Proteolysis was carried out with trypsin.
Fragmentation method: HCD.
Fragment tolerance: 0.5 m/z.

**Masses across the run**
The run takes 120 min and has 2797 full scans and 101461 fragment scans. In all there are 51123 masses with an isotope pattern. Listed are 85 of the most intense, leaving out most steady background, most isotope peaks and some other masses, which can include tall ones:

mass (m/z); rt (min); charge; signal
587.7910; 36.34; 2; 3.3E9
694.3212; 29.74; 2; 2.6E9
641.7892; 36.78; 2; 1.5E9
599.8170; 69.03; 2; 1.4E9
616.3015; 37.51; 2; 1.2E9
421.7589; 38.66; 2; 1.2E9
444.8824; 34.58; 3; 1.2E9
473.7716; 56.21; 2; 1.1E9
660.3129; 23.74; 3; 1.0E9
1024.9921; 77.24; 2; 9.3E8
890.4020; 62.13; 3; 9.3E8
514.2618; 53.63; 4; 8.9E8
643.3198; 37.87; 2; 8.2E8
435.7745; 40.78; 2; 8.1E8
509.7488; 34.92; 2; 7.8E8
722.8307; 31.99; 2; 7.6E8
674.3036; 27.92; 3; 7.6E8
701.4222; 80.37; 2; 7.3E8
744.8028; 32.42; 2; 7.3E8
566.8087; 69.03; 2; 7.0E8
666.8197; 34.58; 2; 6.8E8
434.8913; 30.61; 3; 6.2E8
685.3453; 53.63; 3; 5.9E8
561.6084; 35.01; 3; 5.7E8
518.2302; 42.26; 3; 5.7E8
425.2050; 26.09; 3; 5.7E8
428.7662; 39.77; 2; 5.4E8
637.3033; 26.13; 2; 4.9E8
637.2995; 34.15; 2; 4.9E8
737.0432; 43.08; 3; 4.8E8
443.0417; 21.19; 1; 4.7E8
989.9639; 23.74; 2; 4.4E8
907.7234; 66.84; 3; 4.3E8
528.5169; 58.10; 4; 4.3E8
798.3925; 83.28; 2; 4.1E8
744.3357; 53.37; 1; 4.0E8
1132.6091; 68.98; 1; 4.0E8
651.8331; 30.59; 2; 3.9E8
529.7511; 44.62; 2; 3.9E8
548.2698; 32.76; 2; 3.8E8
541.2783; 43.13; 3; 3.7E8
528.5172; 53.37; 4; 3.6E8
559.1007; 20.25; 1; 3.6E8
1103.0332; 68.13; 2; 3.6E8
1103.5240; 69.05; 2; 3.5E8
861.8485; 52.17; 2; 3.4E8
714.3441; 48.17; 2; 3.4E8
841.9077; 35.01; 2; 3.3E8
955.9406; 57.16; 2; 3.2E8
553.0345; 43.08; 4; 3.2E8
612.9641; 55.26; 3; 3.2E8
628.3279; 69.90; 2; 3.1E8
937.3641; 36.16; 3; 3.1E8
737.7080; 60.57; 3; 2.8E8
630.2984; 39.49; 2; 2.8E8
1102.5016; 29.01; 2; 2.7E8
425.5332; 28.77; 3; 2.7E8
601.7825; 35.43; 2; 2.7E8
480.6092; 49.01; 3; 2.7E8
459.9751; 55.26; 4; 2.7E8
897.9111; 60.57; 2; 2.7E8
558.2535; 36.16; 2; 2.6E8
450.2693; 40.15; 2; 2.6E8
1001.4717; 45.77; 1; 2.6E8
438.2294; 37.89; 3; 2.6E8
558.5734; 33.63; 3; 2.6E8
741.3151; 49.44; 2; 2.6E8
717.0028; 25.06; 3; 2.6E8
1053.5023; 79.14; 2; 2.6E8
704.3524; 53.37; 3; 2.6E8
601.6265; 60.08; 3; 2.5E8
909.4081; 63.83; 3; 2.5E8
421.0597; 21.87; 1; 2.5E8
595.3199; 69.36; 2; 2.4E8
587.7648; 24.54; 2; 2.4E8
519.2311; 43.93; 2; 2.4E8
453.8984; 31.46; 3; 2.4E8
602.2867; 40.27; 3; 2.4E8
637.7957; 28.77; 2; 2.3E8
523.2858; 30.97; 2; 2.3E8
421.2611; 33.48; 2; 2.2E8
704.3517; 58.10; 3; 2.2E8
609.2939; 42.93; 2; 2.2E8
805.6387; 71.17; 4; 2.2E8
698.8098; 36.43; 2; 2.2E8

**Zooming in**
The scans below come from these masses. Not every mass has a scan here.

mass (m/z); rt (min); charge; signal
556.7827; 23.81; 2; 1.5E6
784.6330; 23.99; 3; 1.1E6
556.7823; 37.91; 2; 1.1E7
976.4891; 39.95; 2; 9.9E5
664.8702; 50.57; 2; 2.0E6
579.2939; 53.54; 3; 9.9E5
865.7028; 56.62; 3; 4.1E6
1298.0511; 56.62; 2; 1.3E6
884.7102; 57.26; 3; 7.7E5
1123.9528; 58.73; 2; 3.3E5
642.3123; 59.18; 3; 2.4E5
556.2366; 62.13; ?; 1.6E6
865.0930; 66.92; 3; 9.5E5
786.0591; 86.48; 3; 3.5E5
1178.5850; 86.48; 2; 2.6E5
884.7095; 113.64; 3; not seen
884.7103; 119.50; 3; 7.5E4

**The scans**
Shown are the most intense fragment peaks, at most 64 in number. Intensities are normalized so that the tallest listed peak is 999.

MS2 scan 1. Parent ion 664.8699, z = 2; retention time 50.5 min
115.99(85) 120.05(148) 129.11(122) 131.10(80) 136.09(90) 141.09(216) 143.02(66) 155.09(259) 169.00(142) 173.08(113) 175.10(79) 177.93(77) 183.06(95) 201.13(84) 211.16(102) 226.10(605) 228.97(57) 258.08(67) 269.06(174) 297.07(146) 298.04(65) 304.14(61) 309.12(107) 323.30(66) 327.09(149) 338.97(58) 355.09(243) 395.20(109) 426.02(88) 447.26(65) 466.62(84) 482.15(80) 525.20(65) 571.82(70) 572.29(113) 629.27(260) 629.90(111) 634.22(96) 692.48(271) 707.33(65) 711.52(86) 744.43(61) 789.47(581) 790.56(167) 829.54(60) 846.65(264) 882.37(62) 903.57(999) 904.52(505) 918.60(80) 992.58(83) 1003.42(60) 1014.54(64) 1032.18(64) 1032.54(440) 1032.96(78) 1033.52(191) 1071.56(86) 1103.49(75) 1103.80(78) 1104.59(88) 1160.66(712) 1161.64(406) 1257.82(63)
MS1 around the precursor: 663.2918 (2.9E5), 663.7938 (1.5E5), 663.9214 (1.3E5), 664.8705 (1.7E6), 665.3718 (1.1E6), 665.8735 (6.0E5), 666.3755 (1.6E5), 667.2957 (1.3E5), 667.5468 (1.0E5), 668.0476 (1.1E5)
ID: APGAEGGPPLRPLP, 99%
Annotation: 115.99 y1, 482.15 y4, 692.48 y6, 789.47 y7, 395.20 y7^2, 846.65 y8, 903.57 y9, 1032.54 y10, 1103.49 y11, 1160.66 y12, 1257.82 y13, 629.27 y13^2, 169.00 b2, 226.10 b3, 297.07 b4, 1003.42 b11, 211.16 y2-H2O, 309.12 y3-NH3, 1014.54 y10-H2O, 571.82 y12-H2O^2, 141.09 a2, 269.06 a4, 790.56 y7 13C, 904.52 y9 13C, 1161.64 y12 13C

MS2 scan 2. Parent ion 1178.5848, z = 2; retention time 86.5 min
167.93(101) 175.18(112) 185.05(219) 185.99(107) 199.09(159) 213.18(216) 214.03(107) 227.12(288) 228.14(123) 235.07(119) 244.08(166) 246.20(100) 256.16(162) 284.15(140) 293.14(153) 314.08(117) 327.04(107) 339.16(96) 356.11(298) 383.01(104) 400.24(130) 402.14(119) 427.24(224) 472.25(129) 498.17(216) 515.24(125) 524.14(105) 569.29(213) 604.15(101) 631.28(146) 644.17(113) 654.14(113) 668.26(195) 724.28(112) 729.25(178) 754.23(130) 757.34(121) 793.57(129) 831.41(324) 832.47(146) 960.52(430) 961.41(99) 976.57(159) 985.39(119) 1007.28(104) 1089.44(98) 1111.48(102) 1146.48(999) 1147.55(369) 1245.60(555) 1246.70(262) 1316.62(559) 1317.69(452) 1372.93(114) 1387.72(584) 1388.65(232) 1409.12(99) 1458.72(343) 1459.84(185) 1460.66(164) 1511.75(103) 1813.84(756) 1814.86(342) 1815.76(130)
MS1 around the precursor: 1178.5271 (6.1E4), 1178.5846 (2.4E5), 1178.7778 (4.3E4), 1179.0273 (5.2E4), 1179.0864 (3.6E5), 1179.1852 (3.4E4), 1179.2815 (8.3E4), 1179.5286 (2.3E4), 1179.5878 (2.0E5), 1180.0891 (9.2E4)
ID: VLLGC[Carbamidomethyl]PEEAAAVWESLQQEAR, 99%
Annotation: 175.18 y1, 246.20 y2, 631.28 y5, 831.41 y7, 960.52 y8, 1146.48 y9, 1245.60 y10, 1316.62 y11, 1387.72 y12, 1458.72 y13, 1813.84 y16, 213.18 b2, 1111.48 b11, 185.05 a2, 515.24 a5, 832.47 y7 13C, 961.41 y8 13C, 1147.55 y9 13C, 1246.70 y10 13C, 1317.69 y11 13C, 1388.65 y12 13C, 1459.84 y13 13C, 1814.86 y16 13C

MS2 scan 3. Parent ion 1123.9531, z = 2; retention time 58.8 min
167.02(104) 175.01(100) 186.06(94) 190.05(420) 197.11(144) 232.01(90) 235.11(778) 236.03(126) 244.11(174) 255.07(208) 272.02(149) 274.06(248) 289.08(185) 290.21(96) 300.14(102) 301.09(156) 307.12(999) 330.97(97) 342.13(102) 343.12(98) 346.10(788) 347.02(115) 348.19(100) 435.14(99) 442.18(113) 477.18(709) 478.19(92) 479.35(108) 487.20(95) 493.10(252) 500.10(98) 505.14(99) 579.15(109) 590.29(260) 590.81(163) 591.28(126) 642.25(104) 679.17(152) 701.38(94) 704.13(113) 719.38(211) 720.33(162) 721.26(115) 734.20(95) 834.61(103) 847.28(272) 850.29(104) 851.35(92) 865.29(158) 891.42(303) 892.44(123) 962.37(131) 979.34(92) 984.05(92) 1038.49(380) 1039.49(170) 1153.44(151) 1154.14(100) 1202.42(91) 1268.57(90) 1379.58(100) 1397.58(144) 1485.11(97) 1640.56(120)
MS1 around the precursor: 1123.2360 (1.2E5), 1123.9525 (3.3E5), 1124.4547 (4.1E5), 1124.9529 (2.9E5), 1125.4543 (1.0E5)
ID: [Carbamidomethyl]-C[Carbamidomethyl]QFNNEEDDFGDEIGIC[Carbamidomethyl]K, 70%
Annotation: 307.12 y2, 477.18 y4, 590.29 y5, 719.38 y6, 891.42 y8, 1038.49 y9, 1153.44 y10, 1268.57 y11, 1397.58 y12, 346.10 b2, 493.10 b3, 721.26 b5, 850.29 b6, 979.34 b7, 289.08 y2-H2O, 701.38 y6-H2O, 1379.58 y12-H2O, 704.13 b5-NH3, 962.37 b7-NH3, 190.05 a1, 579.15 a4, 1640.56 y14 or b13-NH3, 478.19 y4 13C, 892.44 y8 13C, 1039.49 y9 13C

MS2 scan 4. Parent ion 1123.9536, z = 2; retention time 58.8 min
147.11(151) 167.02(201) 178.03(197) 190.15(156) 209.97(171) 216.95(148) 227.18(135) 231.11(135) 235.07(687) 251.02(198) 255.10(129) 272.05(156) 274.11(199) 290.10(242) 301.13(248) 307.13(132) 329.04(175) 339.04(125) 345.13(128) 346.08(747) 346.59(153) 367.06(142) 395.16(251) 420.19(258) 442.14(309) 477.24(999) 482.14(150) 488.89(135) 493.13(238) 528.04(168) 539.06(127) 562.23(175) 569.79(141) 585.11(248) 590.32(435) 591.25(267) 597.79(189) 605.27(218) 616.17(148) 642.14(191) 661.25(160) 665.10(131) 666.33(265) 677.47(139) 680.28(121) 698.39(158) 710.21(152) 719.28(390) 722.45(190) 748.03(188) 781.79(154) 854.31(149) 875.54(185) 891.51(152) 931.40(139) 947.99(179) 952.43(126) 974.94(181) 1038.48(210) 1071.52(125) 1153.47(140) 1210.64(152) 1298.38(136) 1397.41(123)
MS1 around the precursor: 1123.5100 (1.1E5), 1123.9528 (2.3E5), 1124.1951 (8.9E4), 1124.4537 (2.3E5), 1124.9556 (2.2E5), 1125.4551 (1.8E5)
ID: unidentified

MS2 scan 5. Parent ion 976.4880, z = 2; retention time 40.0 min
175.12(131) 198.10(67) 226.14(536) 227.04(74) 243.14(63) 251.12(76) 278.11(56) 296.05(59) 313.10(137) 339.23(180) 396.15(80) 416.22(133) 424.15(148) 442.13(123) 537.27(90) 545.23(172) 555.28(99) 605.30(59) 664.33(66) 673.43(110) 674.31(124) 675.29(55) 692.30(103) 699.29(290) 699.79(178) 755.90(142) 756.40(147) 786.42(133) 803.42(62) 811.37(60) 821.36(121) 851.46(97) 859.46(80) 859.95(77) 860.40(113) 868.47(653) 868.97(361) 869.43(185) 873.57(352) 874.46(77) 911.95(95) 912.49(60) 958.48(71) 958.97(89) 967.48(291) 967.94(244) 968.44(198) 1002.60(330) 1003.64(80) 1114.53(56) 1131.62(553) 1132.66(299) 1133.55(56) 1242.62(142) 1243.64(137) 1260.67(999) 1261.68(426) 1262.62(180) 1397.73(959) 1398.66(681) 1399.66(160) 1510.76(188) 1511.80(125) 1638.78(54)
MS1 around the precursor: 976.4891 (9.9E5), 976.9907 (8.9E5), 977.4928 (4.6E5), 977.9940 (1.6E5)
ID: ESPQLHEEESLKEQLR, 99%
Annotation: 175.12 y1, 416.22 y3, 545.23 y4, 673.43 y5, 786.42 y6, 873.57 y7, 1002.60 y8, 1131.62 y9, 1260.67 y10, 1397.73 y11, 699.29 y11^2, 1510.76 y12, 756.40 y12^2, 1638.78 y13, 868.47 y14^2, 911.95 y15^2, 442.13 b4, 555.28 b5, 692.30 b6, 821.36 b7, 1114.53 y9-NH3, 1242.62 y10-H2O, 859.46 y14-H2O^2, 296.05 b3-H2O, 424.15 b4-H2O, 537.27 b5-H2O, 674.31 b6-H2O, 803.42 b7-H2O, 664.33 a6, 967.48 precursor-H2O^2, 874.46 y7 13C, 1003.64 y8 13C, 1132.66 y9 13C, 1261.68 y10 13C, 1398.66 y11 13C, 1511.80 y12 13C

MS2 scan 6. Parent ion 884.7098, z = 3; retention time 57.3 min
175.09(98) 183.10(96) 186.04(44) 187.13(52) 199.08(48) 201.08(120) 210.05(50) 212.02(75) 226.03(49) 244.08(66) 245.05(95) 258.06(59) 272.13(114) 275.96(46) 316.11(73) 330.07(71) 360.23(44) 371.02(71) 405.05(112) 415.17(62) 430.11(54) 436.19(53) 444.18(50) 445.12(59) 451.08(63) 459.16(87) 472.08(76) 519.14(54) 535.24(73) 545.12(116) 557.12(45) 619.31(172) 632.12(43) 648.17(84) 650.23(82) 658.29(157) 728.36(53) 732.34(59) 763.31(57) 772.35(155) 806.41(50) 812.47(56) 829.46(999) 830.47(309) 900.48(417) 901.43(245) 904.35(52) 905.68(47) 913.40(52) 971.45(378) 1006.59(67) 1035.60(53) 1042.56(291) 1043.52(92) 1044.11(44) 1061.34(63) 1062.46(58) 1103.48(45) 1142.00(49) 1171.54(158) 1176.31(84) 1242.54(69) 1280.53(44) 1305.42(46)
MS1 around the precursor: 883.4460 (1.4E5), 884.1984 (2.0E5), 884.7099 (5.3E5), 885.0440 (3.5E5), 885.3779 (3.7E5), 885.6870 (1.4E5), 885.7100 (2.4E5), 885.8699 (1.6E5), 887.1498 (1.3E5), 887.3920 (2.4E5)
ID: [Carbamidomethyl]-MSC[Carbamidomethyl]VDINEC[Carbamidomethyl]DEAEAAAPLC[Carbamidomethyl]VNAR, 45%; alternatively M[Carbamidomethyl]SC[Carbamidomethyl]VDINEC[Carbamidomethyl]DEAEAAAPLC[Carbamidomethyl]VNAR, 25%
Same sequence; the site is what is uncertain.
Annotation (first sequence): 175.09 y1, 360.23 y3, 459.16 y4, 619.31 y5, 829.46 y7, 900.48 y8, 971.45 y9, 1042.56 y10, 1171.54 y11, 1242.54 y12, 275.96 b2, 436.19 b3, 535.24 b4, 650.23 b5, 763.31 b6, 812.47 y7-NH3, 258.06 b2-H2O, 830.47 y7 13C, 901.43 y8 13C, 1043.52 y10 13C

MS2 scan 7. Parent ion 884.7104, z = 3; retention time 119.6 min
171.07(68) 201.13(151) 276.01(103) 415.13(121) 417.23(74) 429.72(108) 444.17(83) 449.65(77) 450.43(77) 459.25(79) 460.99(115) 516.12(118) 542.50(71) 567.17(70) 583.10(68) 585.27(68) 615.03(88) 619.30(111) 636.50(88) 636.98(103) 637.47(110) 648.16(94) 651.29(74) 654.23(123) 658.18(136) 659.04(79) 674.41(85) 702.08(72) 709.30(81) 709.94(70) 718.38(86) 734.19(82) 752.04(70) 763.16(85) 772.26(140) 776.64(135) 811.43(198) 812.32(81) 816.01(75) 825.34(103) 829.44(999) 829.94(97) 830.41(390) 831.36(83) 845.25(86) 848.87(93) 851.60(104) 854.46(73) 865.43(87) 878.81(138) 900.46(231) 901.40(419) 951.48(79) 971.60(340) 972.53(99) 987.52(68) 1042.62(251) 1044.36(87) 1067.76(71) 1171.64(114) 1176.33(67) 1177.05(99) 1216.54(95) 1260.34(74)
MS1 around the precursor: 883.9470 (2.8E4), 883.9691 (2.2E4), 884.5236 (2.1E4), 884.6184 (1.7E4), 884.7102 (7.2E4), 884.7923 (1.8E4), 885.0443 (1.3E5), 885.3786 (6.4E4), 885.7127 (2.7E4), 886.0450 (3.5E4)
ID: [Carbamidomethyl]-MSC[Carbamidomethyl]VDINEC[Carbamidomethyl]DEAEAAAPLC[Carbamidomethyl]VNAR, 20%; alternatively M[Carbamidomethyl]SC[Carbamidomethyl]VDINEC[Carbamidomethyl]DEAEAAAPLC[Carbamidomethyl]VNAR, 5%
Same sequence; the site is what is uncertain.
Annotation (first sequence): 459.25 y4, 619.30 y5, 829.44 y7, 900.46 y8, 971.60 y9, 1042.62 y10, 1171.64 y11, 276.01 b2, 811.43 y7-H2O, 878.81 precursor-H2O^3, 812.32 y7-H2O 13C, 972.53 y9 13C

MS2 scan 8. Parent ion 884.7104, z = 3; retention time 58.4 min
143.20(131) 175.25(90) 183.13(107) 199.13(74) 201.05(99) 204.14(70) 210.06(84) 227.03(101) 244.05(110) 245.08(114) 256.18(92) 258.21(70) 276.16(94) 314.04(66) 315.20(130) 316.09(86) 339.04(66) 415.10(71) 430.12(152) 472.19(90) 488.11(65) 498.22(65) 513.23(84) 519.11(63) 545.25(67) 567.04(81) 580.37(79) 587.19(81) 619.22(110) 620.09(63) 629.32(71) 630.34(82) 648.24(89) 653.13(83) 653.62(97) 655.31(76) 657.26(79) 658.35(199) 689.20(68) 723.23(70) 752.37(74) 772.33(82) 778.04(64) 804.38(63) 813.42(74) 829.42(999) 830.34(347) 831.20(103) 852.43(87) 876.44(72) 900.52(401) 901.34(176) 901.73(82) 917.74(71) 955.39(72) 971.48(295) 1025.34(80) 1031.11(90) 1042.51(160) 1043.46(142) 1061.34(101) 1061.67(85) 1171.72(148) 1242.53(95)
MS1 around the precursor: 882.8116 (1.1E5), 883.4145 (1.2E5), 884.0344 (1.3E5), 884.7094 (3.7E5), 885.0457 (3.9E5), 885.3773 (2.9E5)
ID: MSC[Carbamidomethyl]VDINEC[Carbamidomethyl]D[Carbamidomethyl]EAEAAAPLC[Carbamidomethyl]VNAR, 15%; alternatively MSC[Carbamidomethyl]VDINEC[Carbamidomethyl]DE[Carbamidomethyl]AEAAAPLC[Carbamidomethyl]VNAR, 15%
Same sequence; the site is what is uncertain.
Annotation (first sequence): 619.22 y5, 829.42 y7, 415.10 y7^2, 900.52 y8, 971.48 y9, 1042.51 y10, 1242.53 y12, 772.33 y14^2, 852.43 y15^2, 201.05 b2-H2O, 830.34 y7 13C, 901.34 y8 13C

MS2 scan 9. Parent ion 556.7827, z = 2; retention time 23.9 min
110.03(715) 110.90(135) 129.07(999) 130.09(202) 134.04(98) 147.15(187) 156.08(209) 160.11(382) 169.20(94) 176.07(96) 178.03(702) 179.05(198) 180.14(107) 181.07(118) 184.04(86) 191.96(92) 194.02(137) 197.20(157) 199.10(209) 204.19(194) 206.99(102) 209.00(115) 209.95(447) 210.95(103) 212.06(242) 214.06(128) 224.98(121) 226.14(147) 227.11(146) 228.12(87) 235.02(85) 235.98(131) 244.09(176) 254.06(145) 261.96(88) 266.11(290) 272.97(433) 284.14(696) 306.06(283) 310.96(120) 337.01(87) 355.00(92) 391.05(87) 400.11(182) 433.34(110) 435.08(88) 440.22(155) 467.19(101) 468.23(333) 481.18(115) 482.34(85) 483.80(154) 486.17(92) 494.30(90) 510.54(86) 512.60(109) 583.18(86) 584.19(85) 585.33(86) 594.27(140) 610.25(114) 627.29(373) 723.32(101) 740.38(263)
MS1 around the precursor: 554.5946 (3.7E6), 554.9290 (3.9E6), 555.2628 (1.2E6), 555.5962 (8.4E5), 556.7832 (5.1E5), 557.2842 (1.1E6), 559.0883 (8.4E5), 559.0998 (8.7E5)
ID: EDKLDLDHK, 99%
Annotation: 147.15 y1, 284.14 y2, 627.29 y5, 740.38 y6, 486.17 b4, 129.07 y1-H2O, 266.11 y2-H2O, 468.23 b4-H2O, 583.18 b5-H2O, 110.03 immonium H

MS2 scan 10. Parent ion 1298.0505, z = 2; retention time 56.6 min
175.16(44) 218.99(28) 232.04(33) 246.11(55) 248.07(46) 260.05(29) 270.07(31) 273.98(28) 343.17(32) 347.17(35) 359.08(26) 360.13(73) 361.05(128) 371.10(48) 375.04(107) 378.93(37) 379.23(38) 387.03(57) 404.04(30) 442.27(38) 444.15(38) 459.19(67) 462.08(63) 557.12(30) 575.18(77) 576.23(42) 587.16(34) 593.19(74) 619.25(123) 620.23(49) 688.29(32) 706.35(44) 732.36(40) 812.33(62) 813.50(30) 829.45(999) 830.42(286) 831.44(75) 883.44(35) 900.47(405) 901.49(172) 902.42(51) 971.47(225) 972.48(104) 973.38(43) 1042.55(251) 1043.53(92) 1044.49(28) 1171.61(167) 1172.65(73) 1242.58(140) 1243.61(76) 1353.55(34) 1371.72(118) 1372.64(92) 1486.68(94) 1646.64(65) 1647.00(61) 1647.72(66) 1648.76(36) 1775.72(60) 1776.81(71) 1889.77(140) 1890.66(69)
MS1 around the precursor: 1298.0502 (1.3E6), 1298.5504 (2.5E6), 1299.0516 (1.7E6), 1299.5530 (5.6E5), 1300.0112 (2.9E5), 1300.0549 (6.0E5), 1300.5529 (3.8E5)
ID: MSC[Carbamidomethyl]VDINEC[Carbamidomethyl]DEAEAAAPLC[Carbamidomethyl]VNAR, 99%
Annotation: 175.16 y1, 246.11 y2, 360.13 y3, 459.19 y4, 619.25 y5, 732.36 y6, 829.45 y7, 900.47 y8, 971.47 y9, 1042.55 y10, 1171.61 y11, 1242.58 y12, 1371.72 y13, 1486.68 y14, 1646.64 y15, 1775.72 y16, 1889.77 y17, 218.99 b2, 379.23 b3, 593.19 b5, 706.35 b6, 343.17 y3-NH3, 442.27 y4-NH3, 812.33 y7-NH3, 883.44 y8-NH3, 361.05 b3-H2O, 575.18 b5-H2O, 688.29 b6-H2O, 620.23 y5 13C, 813.50 y7-NH3 13C, 830.42 y7 13C, 901.49 y8 13C, 972.48 y9 13C, 1043.53 y10 13C, 1172.65 y11 13C, 1243.61 y12 13C, 1372.64 y13 13C, 1776.81 y16 13C, 1890.66 y17 13C

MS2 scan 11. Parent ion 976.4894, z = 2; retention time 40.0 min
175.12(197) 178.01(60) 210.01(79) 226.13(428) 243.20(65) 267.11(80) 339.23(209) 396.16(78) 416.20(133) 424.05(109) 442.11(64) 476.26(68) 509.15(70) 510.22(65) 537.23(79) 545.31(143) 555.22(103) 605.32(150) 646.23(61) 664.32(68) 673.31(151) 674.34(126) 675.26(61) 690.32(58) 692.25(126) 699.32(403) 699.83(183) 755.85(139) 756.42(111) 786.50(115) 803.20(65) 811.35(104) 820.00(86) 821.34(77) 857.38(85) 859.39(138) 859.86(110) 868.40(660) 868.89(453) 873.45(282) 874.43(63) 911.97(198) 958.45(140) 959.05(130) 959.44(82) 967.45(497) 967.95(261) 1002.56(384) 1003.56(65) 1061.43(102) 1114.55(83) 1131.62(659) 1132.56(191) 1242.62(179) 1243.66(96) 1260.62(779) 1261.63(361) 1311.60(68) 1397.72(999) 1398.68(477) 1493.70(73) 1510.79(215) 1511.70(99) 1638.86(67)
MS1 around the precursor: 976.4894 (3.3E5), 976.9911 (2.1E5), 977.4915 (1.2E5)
The same precursor as scan 5 and at about the same time. Shared peaks include that scan's y9, y10, y11, y11^2, y12, y13, y14^2 and y15^2.
ID: ESPQLHEEESLKEQLR, 99%
Annotation: 175.12 y1, 416.20 y3, 545.31 y4, 673.31 y5, 786.50 y6, 873.45 y7, 1002.56 y8, 1131.62 y9, 1260.62 y10, 1397.72 y11, 699.32 y11^2, 1510.79 y12, 755.85 y12^2, 1638.86 y13, 820.00 y13^2, 868.40 y14^2, 911.97 y15^2, 442.11 b4, 555.22 b5, 692.25 b6, 821.34 b7, 1114.55 y9-NH3, 1242.62 y10-H2O, 690.32 y11-H2O^2, 1493.70 y12-NH3, 424.05 b4-H2O, 537.23 b5-H2O, 1061.43 b9-H2O, 664.32 a6, 967.45 precursor-H2O^2, 874.43 y7 13C, 1003.56 y8 13C, 1132.56 y9 13C, 1261.63 y10 13C, 1398.68 y11 13C, 1511.70 y12 13C

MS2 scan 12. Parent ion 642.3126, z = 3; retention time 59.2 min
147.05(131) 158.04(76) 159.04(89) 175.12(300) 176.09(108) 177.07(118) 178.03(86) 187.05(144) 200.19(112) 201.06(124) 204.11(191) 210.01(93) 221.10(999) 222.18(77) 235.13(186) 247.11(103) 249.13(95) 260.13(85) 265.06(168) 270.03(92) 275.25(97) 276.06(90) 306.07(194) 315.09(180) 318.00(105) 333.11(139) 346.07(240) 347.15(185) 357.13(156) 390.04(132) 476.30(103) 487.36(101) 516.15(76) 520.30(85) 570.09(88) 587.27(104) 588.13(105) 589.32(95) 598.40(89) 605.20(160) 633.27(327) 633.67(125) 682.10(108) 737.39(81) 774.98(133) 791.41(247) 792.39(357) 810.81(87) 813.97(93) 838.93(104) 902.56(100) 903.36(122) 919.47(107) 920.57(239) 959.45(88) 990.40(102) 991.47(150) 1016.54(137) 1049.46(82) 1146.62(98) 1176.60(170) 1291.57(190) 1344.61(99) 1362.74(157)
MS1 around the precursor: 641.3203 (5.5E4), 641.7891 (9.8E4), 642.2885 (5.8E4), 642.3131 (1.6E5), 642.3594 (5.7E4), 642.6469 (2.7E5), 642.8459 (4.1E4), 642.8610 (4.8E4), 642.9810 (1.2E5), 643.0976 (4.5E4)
ID: TFGAGEADC[Carbamidomethyl]GLRPLFEK[Carbamidomethyl], 40%; alternatively TFGAGEADC[Carbamidomethyl]GLRPLFE[Carbamidomethyl]K, 30%
Same sequence; the site is what is uncertain.
Annotation (first sequence): 204.11 y1, 333.11 y2, 959.45 y7, 1016.54 y8, 1176.60 y9, 1291.57 y10, 1362.74 y11, 682.10 y11^2, 774.98 y13^2, 810.81 y14^2, 838.93 y15^2, 249.13 b2, 306.07 b3, 187.05 y1-NH3, 315.09 y2-H2O, 158.04 y2-H2O^2, 1344.61 y11-H2O, 221.10 a2

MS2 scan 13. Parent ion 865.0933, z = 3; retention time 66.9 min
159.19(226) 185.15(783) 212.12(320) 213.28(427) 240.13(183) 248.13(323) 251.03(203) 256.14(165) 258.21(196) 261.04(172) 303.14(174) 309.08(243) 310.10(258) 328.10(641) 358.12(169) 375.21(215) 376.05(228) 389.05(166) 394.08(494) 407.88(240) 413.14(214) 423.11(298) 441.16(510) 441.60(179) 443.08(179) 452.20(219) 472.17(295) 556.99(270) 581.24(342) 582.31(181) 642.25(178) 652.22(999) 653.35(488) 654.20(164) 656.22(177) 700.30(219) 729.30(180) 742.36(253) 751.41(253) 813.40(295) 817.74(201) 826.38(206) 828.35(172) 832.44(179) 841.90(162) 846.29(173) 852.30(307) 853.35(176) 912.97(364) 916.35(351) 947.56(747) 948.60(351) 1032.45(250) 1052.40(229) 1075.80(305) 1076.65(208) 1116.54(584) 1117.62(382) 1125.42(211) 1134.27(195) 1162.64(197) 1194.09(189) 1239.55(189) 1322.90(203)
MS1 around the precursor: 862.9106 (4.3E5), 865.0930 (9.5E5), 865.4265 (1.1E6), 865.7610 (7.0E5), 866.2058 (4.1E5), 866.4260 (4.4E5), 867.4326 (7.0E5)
ID: LVDDYYVTSSQC[Carbamidomethyl]SKPGVIFWTK, 99%
Annotation: 248.13 y2, 581.24 y4, 947.56 y8, 1075.80 y9, 1162.64 y10, 813.40 y14^2, 912.97 y16^2, 213.28 b2, 328.10 b3, 443.08 b4, 832.44 y7-H2O, 310.10 b3-H2O, 185.15 a2, 159.19 immonium W, 948.60 y8 13C, 1076.65 y9 13C

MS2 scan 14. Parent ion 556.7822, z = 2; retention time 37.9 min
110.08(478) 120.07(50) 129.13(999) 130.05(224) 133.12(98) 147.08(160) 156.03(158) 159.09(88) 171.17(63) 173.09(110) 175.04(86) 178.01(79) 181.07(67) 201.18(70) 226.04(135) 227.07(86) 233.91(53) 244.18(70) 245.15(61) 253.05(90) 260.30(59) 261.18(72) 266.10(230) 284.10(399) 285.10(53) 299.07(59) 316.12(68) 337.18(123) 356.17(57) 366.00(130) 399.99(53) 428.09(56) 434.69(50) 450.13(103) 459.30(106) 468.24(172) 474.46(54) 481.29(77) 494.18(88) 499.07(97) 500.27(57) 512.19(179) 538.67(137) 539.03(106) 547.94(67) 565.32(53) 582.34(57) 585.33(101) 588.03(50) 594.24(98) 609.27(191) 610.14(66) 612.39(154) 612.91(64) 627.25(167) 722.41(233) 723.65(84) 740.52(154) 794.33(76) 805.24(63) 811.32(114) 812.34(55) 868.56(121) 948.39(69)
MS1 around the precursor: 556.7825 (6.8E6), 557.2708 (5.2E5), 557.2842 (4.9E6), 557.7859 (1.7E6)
Same precursor as scan 9, but 14 min later. Recurring here: that scan's y1, y2 and y5.
ID: EDKLDLDHK, 99%
Annotation: 147.08 y1, 284.10 y2, 512.19 y4, 627.25 y5, 868.56 y7, 434.69 y7^2, 129.13 y1-H2O, 266.10 y2-H2O, 494.18 y4-H2O, 609.27 y5-H2O, 356.17 b3-NH3, 468.24 b4-H2O, 811.32 b7-H2O, 948.39 b8-H2O, 110.08 immonium H, 610.14 y5-H2O 13C

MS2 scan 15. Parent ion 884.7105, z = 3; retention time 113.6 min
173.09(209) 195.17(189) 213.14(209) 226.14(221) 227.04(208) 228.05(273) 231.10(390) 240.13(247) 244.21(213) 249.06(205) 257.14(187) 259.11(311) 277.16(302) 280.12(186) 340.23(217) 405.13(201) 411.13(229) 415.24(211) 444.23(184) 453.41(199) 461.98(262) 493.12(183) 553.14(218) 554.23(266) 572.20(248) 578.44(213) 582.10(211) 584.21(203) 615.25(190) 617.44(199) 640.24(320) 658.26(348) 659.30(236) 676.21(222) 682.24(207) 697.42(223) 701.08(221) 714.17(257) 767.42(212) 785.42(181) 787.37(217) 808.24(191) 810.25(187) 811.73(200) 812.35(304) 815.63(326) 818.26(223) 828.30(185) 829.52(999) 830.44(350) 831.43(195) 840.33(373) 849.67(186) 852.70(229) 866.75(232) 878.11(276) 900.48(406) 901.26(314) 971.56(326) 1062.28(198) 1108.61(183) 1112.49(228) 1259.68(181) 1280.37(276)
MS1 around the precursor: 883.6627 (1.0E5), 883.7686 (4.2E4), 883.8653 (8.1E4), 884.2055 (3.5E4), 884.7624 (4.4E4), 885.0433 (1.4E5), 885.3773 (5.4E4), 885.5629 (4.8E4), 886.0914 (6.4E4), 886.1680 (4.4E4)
ID: not identified

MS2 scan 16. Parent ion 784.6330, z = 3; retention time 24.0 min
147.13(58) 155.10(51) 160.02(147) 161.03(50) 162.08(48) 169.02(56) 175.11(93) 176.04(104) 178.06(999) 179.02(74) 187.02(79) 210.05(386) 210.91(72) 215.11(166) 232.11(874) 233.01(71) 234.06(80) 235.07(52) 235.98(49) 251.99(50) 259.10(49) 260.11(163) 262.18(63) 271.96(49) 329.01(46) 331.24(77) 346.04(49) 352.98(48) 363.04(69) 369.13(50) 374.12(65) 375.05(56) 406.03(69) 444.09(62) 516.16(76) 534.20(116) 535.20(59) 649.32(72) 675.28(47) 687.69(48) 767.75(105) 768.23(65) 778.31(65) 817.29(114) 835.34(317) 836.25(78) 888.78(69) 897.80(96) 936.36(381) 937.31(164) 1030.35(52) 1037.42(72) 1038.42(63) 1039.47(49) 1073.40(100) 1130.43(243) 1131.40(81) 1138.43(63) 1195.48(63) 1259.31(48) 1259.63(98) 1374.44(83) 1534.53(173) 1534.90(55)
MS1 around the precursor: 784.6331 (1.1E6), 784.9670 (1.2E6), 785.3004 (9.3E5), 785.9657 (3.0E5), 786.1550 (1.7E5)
ID: C[Carbamidomethyl]VNGQC[Carbamidomethyl]VC[Carbamidomethyl]DEGHTGEDC[Carbamidomethyl]AQR, 99%
Annotation: 175.11 y1, 534.20 y4, 649.32 y5, 778.31 y6, 835.34 y7, 936.36 y8, 1073.40 y9, 1130.43 y10, 1259.63 y11, 1374.44 y12, 687.69 y12^2, 1534.53 y13, 767.75 y13^2, 897.80 y15^2, 260.11 b2, 516.16 y4-H2O, 232.11 a2, 346.04 a3, 817.29 y14^2 or y7-H2O, 836.25 y7 13C, 937.31 y8 13C, 1131.40 y10 13C

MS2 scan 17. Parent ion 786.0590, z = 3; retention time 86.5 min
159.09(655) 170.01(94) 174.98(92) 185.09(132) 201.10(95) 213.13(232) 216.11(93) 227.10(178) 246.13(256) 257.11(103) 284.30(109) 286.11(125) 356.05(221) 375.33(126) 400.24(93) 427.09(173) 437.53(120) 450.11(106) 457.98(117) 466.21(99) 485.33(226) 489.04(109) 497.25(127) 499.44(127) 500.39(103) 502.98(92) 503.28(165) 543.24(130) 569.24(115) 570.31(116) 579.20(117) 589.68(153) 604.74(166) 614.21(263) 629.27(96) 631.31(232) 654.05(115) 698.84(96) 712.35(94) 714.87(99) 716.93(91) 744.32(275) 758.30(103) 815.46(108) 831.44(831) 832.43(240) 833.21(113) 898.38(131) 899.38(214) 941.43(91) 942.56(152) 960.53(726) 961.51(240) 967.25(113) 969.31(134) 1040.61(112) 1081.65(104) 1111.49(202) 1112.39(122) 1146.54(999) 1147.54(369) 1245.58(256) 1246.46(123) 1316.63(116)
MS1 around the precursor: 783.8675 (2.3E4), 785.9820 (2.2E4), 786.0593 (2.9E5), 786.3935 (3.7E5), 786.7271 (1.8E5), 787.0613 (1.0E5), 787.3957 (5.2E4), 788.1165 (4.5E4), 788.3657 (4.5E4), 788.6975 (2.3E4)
Same neutral mass as scan 2, in a different charge state and at about the same time. Shared peaks include scan 2's y1, y2, y5, y7, y8, y9, y10 and y11.
ID: VLLGC[Carbamidomethyl]PEEAAAVWESLQQEAR, 99%
Annotation: 174.98 y1, 246.13 y2, 503.28 y4, 631.31 y5, 744.32 y6, 831.44 y7, 960.53 y8, 1146.54 y9, 1245.58 y10, 1316.63 y11, 213.13 b2, 543.24 b5, 898.38 b8, 969.31 b9, 1040.61 b10, 1111.49 b11, 698.84 b13^2, 185.09 a2, 941.43 a9, 159.09 immonium W, 832.43 y7 13C, 961.51 y8 13C, 1112.39 b11 13C, 1147.54 y9 13C, 1246.46 y10 13C

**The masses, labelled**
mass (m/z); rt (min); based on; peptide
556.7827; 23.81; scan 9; EDKLDLDHK
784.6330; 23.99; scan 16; C[Carbamidomethyl]VNGQC[Carbamidomethyl]VC[Carbamidomethyl]DEGHTGEDC[Carbamidomethyl]AQR
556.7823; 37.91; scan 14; EDKLDLDHK
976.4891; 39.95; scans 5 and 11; ESPQLHEEESLKEQLR
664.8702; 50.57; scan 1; APGAEGGPPLRPLP
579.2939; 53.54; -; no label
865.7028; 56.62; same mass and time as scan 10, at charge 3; MSC[Carbamidomethyl]VDINEC[Carbamidomethyl]DEAEAAAPLC[Carbamidomethyl]VNAR
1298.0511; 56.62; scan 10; MSC[Carbamidomethyl]VDINEC[Carbamidomethyl]DEAEAAAPLC[Carbamidomethyl]VNAR
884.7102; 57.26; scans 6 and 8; [Carbamidomethyl]-MSC[Carbamidomethyl]VDINEC[Carbamidomethyl]DEAEAAAPLC[Carbamidomethyl]VNAR (only a guess)
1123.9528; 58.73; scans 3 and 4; [Carbamidomethyl]-C[Carbamidomethyl]QFNNEEDDFGDEIGIC[Carbamidomethyl]K (uncertain)
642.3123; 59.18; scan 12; TFGAGEADC[Carbamidomethyl]GLRPLFEK[Carbamidomethyl] (only a guess)
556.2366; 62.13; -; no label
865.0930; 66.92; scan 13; LVDDYYVTSSQC[Carbamidomethyl]SKPGVIFWTK
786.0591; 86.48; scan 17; VLLGC[Carbamidomethyl]PEEAAAVWESLQQEAR
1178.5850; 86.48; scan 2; VLLGC[Carbamidomethyl]PEEAAAVWESLQQEAR
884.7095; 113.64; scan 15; no label
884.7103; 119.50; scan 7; [Carbamidomethyl]-MSC[Carbamidomethyl]VDINEC[Carbamidomethyl]DEAEAAAPLC[Carbamidomethyl]VNAR (only a guess)